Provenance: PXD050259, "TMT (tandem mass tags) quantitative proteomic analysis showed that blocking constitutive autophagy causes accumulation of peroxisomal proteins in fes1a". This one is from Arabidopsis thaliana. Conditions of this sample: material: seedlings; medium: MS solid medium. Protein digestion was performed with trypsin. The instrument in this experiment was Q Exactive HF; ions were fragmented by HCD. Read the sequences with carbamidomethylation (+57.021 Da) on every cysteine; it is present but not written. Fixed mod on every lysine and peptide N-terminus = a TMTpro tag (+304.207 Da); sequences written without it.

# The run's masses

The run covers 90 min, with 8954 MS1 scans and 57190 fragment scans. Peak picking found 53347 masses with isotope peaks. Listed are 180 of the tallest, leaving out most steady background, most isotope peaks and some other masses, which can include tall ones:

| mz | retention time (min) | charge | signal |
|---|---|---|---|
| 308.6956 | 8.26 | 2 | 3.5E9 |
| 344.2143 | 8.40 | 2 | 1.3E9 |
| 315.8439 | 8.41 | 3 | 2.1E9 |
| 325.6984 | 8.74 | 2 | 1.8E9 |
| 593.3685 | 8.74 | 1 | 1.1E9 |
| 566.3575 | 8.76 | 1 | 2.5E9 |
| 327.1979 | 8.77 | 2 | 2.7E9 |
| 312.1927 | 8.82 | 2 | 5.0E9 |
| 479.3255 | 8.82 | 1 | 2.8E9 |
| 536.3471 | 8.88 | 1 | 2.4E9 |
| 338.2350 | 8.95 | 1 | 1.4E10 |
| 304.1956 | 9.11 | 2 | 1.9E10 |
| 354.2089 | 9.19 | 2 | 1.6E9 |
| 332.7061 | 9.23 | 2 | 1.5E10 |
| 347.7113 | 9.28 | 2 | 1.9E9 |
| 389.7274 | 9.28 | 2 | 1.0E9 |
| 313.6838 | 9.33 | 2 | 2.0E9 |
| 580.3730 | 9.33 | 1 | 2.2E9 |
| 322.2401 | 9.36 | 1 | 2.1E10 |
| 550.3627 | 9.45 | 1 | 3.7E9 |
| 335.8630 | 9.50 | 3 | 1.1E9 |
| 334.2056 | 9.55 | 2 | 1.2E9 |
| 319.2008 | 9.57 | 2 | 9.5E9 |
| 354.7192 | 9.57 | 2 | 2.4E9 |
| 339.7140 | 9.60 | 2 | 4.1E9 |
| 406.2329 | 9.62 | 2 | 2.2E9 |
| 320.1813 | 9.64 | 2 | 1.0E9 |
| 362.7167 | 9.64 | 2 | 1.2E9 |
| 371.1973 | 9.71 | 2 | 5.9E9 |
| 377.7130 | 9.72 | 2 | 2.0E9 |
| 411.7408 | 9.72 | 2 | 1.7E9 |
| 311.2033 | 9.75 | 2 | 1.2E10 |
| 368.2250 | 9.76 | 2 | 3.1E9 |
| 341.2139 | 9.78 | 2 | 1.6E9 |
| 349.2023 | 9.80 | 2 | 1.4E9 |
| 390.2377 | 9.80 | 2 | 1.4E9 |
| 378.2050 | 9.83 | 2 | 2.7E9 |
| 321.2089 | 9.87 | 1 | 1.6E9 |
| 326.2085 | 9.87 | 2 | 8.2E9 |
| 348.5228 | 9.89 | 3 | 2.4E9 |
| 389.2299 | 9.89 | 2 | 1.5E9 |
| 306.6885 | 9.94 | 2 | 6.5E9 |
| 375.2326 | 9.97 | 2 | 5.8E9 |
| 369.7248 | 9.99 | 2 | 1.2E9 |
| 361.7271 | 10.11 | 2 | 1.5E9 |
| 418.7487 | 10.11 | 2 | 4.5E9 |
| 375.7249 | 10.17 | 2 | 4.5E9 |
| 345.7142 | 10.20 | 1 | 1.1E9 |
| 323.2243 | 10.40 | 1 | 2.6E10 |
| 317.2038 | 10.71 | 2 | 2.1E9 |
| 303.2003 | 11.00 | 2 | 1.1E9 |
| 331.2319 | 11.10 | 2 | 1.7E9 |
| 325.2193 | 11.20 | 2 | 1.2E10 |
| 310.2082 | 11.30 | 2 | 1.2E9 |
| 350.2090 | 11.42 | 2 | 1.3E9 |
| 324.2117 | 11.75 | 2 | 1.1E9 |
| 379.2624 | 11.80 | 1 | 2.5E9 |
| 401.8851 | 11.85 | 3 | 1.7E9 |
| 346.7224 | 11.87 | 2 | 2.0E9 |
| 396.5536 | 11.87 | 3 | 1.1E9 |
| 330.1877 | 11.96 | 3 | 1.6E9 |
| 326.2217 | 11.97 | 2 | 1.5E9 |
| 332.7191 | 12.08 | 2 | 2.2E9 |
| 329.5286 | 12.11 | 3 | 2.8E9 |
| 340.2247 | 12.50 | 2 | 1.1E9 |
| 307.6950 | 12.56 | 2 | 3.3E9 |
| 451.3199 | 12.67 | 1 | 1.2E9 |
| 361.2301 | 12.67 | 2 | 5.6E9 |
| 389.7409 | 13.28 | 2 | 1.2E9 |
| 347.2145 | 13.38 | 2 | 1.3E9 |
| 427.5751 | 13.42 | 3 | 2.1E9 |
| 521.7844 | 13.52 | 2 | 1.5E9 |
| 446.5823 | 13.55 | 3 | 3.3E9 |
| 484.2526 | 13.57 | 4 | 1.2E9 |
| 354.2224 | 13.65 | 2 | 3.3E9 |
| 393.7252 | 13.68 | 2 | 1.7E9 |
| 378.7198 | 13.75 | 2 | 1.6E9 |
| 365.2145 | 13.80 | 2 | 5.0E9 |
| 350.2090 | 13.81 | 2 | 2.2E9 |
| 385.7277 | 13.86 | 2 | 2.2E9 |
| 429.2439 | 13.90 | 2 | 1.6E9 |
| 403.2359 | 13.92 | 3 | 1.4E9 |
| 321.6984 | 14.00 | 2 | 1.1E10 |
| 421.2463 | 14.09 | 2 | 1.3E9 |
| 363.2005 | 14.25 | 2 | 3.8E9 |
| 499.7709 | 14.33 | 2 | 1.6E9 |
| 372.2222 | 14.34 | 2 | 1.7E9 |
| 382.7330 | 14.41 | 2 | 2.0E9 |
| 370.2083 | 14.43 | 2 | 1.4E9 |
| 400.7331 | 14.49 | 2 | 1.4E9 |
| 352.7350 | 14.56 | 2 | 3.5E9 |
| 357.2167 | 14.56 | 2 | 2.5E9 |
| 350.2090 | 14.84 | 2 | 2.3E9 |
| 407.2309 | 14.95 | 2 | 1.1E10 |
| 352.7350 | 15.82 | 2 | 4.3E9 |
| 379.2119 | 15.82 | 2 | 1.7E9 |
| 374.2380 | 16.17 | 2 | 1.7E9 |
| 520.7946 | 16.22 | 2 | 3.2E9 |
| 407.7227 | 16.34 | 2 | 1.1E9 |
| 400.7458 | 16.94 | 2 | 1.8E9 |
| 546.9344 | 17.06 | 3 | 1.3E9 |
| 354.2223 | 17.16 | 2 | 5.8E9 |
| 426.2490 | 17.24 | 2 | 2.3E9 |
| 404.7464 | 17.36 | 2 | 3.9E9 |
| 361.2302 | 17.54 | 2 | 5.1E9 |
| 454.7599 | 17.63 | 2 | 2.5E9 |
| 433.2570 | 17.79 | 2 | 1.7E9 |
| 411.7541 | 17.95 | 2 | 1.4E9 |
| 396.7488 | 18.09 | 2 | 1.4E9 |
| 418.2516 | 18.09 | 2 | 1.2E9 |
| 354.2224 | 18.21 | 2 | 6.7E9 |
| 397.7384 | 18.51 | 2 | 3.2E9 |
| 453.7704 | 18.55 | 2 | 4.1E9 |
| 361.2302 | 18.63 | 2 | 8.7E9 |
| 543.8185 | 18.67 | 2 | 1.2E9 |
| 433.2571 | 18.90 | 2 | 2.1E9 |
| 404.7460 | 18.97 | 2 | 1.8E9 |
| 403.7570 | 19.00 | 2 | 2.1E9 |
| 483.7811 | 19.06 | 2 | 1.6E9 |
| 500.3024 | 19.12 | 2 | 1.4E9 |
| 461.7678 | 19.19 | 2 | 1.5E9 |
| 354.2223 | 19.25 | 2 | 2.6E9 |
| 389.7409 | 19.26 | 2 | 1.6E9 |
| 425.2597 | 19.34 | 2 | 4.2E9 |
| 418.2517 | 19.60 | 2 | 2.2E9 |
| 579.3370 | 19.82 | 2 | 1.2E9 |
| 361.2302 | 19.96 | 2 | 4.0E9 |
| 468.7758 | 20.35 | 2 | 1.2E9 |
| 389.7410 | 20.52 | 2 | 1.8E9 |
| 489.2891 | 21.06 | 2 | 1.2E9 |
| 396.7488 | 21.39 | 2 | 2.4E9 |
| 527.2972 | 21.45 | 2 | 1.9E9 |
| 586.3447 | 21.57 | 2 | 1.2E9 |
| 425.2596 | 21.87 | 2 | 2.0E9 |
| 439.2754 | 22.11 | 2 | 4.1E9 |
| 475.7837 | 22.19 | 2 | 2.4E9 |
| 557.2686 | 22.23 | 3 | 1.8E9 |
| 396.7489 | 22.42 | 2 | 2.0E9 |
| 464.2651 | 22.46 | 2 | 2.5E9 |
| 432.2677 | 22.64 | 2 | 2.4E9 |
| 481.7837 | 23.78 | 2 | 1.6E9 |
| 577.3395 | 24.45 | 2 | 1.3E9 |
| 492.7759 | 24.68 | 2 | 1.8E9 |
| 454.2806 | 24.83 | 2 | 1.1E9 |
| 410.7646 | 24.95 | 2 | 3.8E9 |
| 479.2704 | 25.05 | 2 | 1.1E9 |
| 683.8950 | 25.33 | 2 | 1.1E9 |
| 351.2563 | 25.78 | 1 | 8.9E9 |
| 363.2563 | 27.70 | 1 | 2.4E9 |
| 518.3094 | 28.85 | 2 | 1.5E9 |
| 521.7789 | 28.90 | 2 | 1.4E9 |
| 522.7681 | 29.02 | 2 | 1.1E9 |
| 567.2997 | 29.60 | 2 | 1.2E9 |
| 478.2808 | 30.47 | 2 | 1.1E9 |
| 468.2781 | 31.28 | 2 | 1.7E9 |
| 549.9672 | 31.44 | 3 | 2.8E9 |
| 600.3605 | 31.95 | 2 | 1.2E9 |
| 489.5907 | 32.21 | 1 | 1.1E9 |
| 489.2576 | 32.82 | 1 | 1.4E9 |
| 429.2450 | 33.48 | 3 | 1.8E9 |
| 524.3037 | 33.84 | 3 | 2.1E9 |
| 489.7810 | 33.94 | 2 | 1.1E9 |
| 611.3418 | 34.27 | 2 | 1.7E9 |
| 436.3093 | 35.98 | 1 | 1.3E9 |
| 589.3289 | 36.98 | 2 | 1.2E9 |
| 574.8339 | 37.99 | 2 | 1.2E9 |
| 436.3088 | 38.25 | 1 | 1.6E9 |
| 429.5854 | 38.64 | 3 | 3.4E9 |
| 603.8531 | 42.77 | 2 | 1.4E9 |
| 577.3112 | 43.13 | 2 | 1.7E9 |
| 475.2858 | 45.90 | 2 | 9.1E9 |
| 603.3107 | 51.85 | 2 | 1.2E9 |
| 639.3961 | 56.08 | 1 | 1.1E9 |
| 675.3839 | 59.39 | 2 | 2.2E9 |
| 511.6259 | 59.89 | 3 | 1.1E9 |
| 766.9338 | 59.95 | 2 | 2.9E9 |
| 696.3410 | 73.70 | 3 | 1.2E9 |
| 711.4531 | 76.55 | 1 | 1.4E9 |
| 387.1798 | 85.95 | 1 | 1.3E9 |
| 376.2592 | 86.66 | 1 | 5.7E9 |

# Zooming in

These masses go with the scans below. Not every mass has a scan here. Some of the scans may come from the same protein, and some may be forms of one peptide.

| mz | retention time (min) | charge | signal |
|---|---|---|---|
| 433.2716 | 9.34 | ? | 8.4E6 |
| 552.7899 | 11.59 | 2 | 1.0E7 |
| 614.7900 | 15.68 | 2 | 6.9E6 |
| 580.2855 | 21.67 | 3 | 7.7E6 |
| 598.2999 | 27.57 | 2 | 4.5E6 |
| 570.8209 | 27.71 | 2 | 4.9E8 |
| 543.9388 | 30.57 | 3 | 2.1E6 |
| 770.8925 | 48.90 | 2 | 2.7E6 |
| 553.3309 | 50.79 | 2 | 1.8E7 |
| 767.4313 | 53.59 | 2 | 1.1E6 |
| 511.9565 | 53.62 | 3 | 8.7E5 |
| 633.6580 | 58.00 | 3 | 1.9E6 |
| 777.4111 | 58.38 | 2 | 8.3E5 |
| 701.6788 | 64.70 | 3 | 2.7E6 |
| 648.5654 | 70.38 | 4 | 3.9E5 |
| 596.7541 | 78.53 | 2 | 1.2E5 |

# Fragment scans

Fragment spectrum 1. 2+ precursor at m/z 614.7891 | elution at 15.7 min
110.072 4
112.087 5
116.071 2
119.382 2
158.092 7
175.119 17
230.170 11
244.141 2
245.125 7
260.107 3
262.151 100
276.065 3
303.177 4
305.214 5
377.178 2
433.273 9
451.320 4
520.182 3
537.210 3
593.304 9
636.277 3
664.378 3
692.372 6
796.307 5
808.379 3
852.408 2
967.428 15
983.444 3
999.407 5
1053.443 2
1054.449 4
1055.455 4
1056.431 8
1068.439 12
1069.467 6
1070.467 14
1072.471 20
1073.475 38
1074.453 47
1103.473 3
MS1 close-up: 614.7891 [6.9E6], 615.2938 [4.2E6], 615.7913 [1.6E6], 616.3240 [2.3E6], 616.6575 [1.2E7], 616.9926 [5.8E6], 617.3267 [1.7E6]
Fragment matches: 175.12 is y1, 262.15 is y2, 377.18 is y3, 537.21 is y4, 636.28 is y5, 796.31 is y6, 433.27 is b1, 593.30 is b2, 692.37 is b3, 852.41 is b4, 967.43 is b5, 158.09 is y1-NH3, 244.14 is y2-H2O, 245.13 is y2-NH3, 520.18 is y4-NH3, 664.38 is a3, 260.11 is internal CV, 276.07 is internal CD, 112.09 is imm. R-NH3, 305.21 is cleaved tag
Suggested sequence: QCVCDSR (99%)
From: Pentatricopeptide repeat-containing protein At3g06430, chloroplastic (EMB2750, Q9SQU6)

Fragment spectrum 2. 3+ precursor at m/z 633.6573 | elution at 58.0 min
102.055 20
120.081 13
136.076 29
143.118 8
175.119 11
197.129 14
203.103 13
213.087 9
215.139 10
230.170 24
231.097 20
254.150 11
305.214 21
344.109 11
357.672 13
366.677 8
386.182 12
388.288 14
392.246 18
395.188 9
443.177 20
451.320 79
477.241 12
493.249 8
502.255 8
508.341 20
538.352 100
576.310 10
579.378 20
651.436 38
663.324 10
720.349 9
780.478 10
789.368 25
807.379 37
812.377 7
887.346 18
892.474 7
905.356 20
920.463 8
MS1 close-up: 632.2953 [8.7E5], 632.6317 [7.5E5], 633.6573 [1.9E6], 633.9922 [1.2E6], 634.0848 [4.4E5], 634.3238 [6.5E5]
Fragment matches: 451.32 is y1, 538.35 is y2, 651.44 is y3, 780.48 is y4, 392.25 is b1, 905.36 is b6, 663.32 is b4-H3PO4, 807.38 is b6-H3PO4, 887.35 is b6-H2O, 920.46 is b7-H3PO4, 197.13 is internal LT-H2O, 203.10 is internal TE-CO, 213.09 is internal TE-H2O, 215.14 is internal LT, 231.10 is internal TE, 102.06 is imm. E, 305.21 is cleaved tag
Suggested sequence: SSS(+79.97)DSGLTELSK (50%); alternatively SS(+79.97)SDSGLTELSK (40%)
From: Probable xyloglucan glycosyltransferase 6 (CSLC6, Q9SRT3)

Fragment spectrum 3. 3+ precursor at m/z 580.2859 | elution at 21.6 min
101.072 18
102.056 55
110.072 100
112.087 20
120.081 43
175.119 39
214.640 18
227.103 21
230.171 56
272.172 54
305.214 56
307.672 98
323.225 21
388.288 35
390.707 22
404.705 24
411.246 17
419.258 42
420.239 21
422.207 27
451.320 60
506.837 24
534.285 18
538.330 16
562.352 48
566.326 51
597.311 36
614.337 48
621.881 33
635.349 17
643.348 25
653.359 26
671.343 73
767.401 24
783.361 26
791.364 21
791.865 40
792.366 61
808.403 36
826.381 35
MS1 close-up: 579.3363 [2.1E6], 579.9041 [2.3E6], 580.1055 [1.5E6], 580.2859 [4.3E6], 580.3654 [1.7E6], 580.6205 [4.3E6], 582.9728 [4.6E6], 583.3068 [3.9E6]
Fragment matches: 175.12 is y1, 272.17 is y2, 214.64 is y3 2+, 614.34 is y5, 307.67 is y5 2+, 422.21 is y8 2+, 419.26 is b2, 566.33 is b3, 653.36 is b4, 767.40 is b5, 411.25 is y3-NH3, 597.31 is y5-NH3, 826.38 is y8-NH3, 635.35 is b4-H2O, 538.33 is a3, 102.06 is imm. E, 112.09 is imm. R-NH3, 120.08 is imm. F, 305.21 is cleaved tag
Suggested sequence: GGFSNEGGDGERPR (99%)
From: RGG repeats nuclear RNA binding protein A (RGGA, O23523)

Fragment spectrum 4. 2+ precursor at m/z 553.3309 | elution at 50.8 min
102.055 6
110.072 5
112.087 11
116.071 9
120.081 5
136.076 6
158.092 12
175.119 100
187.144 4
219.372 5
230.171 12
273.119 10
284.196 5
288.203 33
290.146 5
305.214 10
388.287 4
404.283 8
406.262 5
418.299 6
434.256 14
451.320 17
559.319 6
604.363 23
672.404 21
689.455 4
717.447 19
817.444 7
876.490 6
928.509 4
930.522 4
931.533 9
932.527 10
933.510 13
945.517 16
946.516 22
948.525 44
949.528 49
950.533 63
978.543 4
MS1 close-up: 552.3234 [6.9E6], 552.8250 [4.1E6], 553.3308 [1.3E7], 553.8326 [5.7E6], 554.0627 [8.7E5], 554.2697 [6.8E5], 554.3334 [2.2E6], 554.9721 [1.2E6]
Fragment matches: 175.12 is y1, 290.15 is y2, 559.32 is y5, 672.40 is y6, 434.26 is b1, 604.36 is b3, 717.45 is b4, 931.53 is b6, 158.09 is y1-NH3, 273.12 is y2-NH3, 406.26 is a1, 689.46 is a4, 284.20 is internal LGL, 102.06 is imm. E, 112.09 is imm. R-NH3, 305.21 is cleaved tag
Suggested sequence: ELGLVDR (99%)
From: Threonine synthase 1, chloroplastic (TS1, Q9S7B5) (or a close relative)

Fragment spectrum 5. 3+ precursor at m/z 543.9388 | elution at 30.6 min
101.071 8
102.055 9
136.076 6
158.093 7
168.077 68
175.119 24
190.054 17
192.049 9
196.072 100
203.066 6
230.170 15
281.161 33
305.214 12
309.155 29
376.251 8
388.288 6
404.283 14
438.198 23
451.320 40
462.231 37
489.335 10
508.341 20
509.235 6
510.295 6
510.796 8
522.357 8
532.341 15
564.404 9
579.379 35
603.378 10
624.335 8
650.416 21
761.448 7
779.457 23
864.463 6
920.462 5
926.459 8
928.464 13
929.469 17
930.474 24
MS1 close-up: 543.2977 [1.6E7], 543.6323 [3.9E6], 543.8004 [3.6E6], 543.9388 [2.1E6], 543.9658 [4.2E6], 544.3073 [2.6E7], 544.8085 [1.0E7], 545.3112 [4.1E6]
Fragment matches: 175.12 is y1, 168.08 is y2 2+, 158.09 is y1-NH3, 101.07 is imm. Q, 102.06 is imm. E, 136.08 is imm. Y, 305.21 is cleaved tag
Suggested sequence: RAQDLYDECR (60%); alternatively something else (40%)
From: 4-alpha-glucanotransferase DPE1, chloroplastic/amyloplastic (DPE1, Q9LV91), if the peptide is right

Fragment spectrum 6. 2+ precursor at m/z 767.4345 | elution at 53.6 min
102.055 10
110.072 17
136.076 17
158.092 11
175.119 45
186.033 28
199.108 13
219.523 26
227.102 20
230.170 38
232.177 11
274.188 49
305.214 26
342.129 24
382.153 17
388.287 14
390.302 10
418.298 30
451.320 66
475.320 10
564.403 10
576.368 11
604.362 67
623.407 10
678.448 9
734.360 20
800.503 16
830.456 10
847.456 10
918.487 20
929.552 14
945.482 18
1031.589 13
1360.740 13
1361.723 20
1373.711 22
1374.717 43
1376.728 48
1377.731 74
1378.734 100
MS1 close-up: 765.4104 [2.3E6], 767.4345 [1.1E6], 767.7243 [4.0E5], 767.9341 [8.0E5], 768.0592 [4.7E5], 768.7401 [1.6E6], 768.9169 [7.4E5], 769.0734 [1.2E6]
Fragment matches: 175.12 is y1, 800.50 is y7, 929.55 is y8, 734.36 is b4, 847.46 is b5, 918.49 is b6, 1031.59 is b7, 158.09 is y1-NH3, 102.06 is imm. E, 305.21 is cleaved tag
Suggested sequence: GNEELALVQTR (90%)
From: Probable xyloglucan glycosyltransferase 6 (CSLC6, Q9SRT3)

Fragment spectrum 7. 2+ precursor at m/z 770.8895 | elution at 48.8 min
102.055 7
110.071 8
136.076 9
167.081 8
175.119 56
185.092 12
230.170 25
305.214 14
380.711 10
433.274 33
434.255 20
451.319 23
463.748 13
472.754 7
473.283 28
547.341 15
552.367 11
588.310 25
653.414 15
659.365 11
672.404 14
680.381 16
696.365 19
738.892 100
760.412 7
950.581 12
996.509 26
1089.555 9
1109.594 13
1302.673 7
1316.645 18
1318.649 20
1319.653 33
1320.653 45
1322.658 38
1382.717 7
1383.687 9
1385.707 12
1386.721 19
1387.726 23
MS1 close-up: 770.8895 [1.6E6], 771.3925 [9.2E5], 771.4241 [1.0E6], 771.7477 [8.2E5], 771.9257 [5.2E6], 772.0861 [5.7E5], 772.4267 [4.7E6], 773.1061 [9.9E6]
Fragment matches: 175.12 is y1, 672.40 is y6, 1089.56 is y9, 1302.67 is b9-CH4SO, 738.89 is parent-CH4SO 2+, 102.06 is imm. E, 305.21 is cleaved tag
Suggested sequence: M(+15.99)CQELGLVDR (90%)
From: Threonine synthase 1, chloroplastic (TS1, Q9S7B5)

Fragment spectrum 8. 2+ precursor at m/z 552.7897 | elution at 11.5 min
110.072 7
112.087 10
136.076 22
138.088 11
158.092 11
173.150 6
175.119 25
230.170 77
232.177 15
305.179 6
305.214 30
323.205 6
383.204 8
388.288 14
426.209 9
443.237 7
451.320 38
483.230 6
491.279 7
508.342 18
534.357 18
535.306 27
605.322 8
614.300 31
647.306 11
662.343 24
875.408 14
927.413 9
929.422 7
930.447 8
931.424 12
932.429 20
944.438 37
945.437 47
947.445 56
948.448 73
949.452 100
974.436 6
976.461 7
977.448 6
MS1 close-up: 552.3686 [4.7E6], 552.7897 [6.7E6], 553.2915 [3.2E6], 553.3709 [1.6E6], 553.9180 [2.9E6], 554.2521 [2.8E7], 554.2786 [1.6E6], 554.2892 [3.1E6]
Fragment matches: 175.12 is y1, 443.24 is y5, 614.30 is y8, 491.28 is b2, 605.32 is b4, 662.34 is b5, 158.09 is y1-NH3, 426.21 is y5-NH3, 483.23 is y6-NH3, 112.09 is imm. R-NH3, 305.21 is cleaved tag
Suggested sequence: GEGGGPGGGR (90%)
From: RGG repeats nuclear RNA binding protein A (RGGA, O23523)

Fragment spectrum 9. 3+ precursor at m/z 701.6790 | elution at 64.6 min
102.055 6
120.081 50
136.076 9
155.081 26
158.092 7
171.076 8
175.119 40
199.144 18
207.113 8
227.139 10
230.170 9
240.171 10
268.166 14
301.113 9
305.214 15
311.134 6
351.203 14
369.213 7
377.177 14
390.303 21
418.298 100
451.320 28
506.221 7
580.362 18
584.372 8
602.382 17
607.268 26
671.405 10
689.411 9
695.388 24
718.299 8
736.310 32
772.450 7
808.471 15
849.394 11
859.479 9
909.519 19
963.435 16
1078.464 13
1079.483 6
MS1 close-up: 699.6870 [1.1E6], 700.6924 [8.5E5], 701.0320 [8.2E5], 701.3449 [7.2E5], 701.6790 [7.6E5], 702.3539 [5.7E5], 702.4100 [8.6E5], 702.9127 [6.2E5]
Fragment matches: 175.12 is y1, 377.18 is y3, 506.22 is y4, 607.27 is y5, 736.31 is y6, 849.39 is y7, 963.44 is y8, 1078.46 is y9, 418.30 is b1, 602.38 is b3, 689.41 is b4, 158.09 is y1-NH3, 718.30 is y6-H2O, 584.37 is b3-H2O, 671.41 is b4-H2O, 772.45 is b5-H2O, 859.48 is b6-H2O, 390.30 is a1, 102.06 is imm. E, 120.08 is imm. F, 305.21 is cleaved tag
Suggested sequence: IPSSTSFDNLETESDR picked at isotope +1 (99%)
From: 4-alpha-glucanotransferase DPE1, chloroplastic/amyloplastic (DPE1, Q9LV91)

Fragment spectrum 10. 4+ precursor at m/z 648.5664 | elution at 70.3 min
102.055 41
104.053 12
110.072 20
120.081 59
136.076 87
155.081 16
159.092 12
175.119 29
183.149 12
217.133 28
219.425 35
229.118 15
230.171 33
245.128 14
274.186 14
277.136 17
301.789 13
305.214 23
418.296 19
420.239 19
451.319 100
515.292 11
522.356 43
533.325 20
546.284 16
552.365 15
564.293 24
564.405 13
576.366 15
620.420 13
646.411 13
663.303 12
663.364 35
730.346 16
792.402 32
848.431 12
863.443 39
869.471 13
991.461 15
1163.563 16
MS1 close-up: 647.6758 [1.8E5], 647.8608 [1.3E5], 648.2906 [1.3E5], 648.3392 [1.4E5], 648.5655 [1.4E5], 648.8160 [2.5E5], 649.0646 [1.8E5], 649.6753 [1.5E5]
Fragment matches: 175.12 is y1, 420.24 is b1, 564.29 is b3, 663.36 is b4, 792.40 is b5, 863.44 is b6, 546.28 is b3-H2O, 102.06 is imm. E, 104.05 is imm. M, 110.07 is imm. H, 120.08 is imm. F, 305.21 is cleaved tag
Suggested sequence: DGSVEALFSGPPEAVDEM(+15.99)HQR (90%)
From: acylphosphatase (At5g03370, A0A654FXY8)

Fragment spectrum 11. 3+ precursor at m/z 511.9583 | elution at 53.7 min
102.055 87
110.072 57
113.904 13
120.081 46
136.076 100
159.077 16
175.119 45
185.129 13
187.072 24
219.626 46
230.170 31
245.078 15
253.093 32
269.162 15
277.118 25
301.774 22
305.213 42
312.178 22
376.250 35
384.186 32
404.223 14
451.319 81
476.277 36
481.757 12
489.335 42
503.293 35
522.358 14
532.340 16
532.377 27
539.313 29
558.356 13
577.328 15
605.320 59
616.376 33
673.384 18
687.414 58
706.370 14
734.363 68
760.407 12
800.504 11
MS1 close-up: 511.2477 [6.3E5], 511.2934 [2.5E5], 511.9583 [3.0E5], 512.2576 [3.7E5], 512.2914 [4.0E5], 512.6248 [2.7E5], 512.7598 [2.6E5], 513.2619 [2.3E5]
Same neutral mass as scan 6, at another charge and at about the same time. The peaks in common include that scan's b4, y1 and y7.
Fragment matches: 175.12 is y1, 404.22 is y3, 503.29 is y4, 616.38 is y5, 687.41 is y6, 800.50 is y7, 476.28 is b2, 605.32 is b3, 734.36 is b4, 577.33 is a3, 706.37 is a4, 102.06 is imm. E, 305.21 is cleaved tag
Suggested sequence: GNEELALVQTR (99%)
From: Probable xyloglucan glycosyltransferase 6 (CSLC6, Q9SRT3)

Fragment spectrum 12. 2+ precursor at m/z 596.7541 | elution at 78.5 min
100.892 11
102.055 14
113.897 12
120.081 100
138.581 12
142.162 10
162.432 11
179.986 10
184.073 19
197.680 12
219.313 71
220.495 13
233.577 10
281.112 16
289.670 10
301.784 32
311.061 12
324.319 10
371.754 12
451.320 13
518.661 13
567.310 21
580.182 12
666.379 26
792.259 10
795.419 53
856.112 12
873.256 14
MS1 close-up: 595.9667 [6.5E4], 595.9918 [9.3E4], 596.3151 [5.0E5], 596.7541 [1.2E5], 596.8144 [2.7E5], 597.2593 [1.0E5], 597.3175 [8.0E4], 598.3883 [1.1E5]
Fragment matches: no assignments
Suggested sequence: unknown

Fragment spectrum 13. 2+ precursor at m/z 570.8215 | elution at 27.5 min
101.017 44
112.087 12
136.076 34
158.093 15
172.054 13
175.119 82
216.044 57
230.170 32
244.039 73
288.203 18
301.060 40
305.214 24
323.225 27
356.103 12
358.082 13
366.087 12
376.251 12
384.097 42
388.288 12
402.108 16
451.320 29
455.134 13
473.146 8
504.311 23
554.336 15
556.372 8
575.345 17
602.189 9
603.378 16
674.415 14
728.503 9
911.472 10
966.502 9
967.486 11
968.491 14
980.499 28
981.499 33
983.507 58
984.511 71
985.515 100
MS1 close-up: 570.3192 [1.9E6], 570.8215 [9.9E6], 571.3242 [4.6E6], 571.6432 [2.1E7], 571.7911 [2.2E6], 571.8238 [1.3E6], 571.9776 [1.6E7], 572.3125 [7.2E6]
Fragment matches: 175.12 is y1, 376.25 is b1, 504.31 is b2, 575.35 is b3, 674.42 is b4, 158.09 is y1-NH3, 112.09 is imm. R-NH3, 136.08 is imm. Y, 305.21 is cleaved tag
Suggested sequence: AQAVYER (70%); alternatively something else (30%)

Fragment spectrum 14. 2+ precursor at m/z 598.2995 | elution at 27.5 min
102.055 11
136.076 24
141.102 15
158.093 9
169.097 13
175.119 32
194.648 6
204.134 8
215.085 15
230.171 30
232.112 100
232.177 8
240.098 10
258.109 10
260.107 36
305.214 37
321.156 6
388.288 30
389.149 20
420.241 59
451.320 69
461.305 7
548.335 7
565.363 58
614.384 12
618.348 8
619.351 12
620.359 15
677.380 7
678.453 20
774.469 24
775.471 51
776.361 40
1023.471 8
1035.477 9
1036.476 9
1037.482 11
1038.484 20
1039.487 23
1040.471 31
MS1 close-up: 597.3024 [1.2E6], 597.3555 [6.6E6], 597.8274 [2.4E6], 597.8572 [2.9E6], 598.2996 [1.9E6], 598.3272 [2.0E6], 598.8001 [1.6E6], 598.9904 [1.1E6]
Fragment matches: 175.12 is y1, 776.36 is y6, 420.24 is b1, 158.09 is y1-NH3, 321.16 is y2-NH3, 136.08 is imm. Y, 305.21 is cleaved tag
Suggested sequence: DYSSTYR (85%); alternatively something else (15%)
From: Transcriptional repressor ILP1 (ILP1, Q9FNN3)

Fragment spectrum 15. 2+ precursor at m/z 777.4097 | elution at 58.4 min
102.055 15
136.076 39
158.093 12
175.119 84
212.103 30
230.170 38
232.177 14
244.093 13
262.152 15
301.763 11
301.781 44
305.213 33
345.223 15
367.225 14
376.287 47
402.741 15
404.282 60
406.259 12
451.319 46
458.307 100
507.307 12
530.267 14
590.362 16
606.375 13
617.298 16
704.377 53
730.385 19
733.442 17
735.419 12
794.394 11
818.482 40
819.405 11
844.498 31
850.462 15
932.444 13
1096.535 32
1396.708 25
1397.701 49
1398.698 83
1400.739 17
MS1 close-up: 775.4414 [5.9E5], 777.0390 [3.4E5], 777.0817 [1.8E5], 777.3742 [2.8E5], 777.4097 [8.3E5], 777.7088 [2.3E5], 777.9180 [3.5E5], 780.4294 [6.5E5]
Fragment matches: 175.12 is y1, 345.22 is y3, 458.31 is y4, 704.38 is y6, 819.41 is y7, 406.26 is b1, 507.31 is b2, 606.38 is b3, 735.42 is b4, 850.46 is b5, 1096.54 is b7, 158.09 is y1-NH3, 102.06 is imm. E, 305.21 is cleaved tag
Suggested sequence: TTVEDMDIAVR (85%); alternatively TTVEDMDLAVR (10%)
From: Probable xyloglucan glycosyltransferase 6 (CSLC6, Q9SRT3) (or a close relative)

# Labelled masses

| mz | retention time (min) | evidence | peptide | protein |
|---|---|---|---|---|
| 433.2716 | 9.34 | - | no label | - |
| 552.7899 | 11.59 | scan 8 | GEGGGPGGGR | RGGA |
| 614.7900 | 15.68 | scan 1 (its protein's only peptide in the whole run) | QCVCDSR | EMB2750 (rests on one peptide) |
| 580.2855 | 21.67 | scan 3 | GGFSNEGGDGERPR | RGGA |
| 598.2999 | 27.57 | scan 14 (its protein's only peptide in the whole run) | DYSSTYR | ILP1 (rests on one peptide) |
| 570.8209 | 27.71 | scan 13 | AQAVYER (uncertain) | - |
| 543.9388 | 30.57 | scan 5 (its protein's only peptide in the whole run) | RAQDLYDECR (uncertain) | DPE1, if the peptide is right (rests on one peptide) |
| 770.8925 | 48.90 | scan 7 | M(+15.99)CQELGLVDR | TS1 |
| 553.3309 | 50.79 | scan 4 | ELGLVDR | TS1 (or a close relative) |
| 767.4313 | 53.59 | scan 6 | GNEELALVQTR | CSLC6 |
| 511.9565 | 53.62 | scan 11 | GNEELALVQTR | CSLC6 |
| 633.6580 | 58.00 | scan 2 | SSS(+79.97)DSGLTELSK (site uncertain) | CSLC6 |
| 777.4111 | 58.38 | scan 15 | TTVEDMDIAVR | CSLC6 (or a close relative) |
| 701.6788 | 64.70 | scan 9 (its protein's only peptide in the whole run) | IPSSTSFDNLETESDR picked at isotope +1 | DPE1 (rests on one peptide) |
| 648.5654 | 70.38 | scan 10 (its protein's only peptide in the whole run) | DGSVEALFSGPPEAVDEM(+15.99)HQR | acylphosphatase (A0A654FXY8) (rests on one peptide) |
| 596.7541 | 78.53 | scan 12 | no label | - |

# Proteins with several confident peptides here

- Scans 2, 6, 11 and 15: 3 peptides of Probable xyloglucan glycosyltransferase 6 (CSLC6, Q9SRT3). These scans cover residues 338-348, 409-419 and 606-617 of its 682 residues. 1 of the peptides could also come from a close relative.
- Scans 3 and 8: 2 peptides of RGG repeats nuclear RNA binding protein A (RGGA, O23523). These scans cover residues 124-133 and 135-148 of its 355 residues.
- Scans 4 and 7: 2 peptides of Threonine synthase 1, chloroplastic (TS1, Q9S7B5). These scans cover residues 349-358 of its 526 residues. 1 of the peptides could also come from a close relative.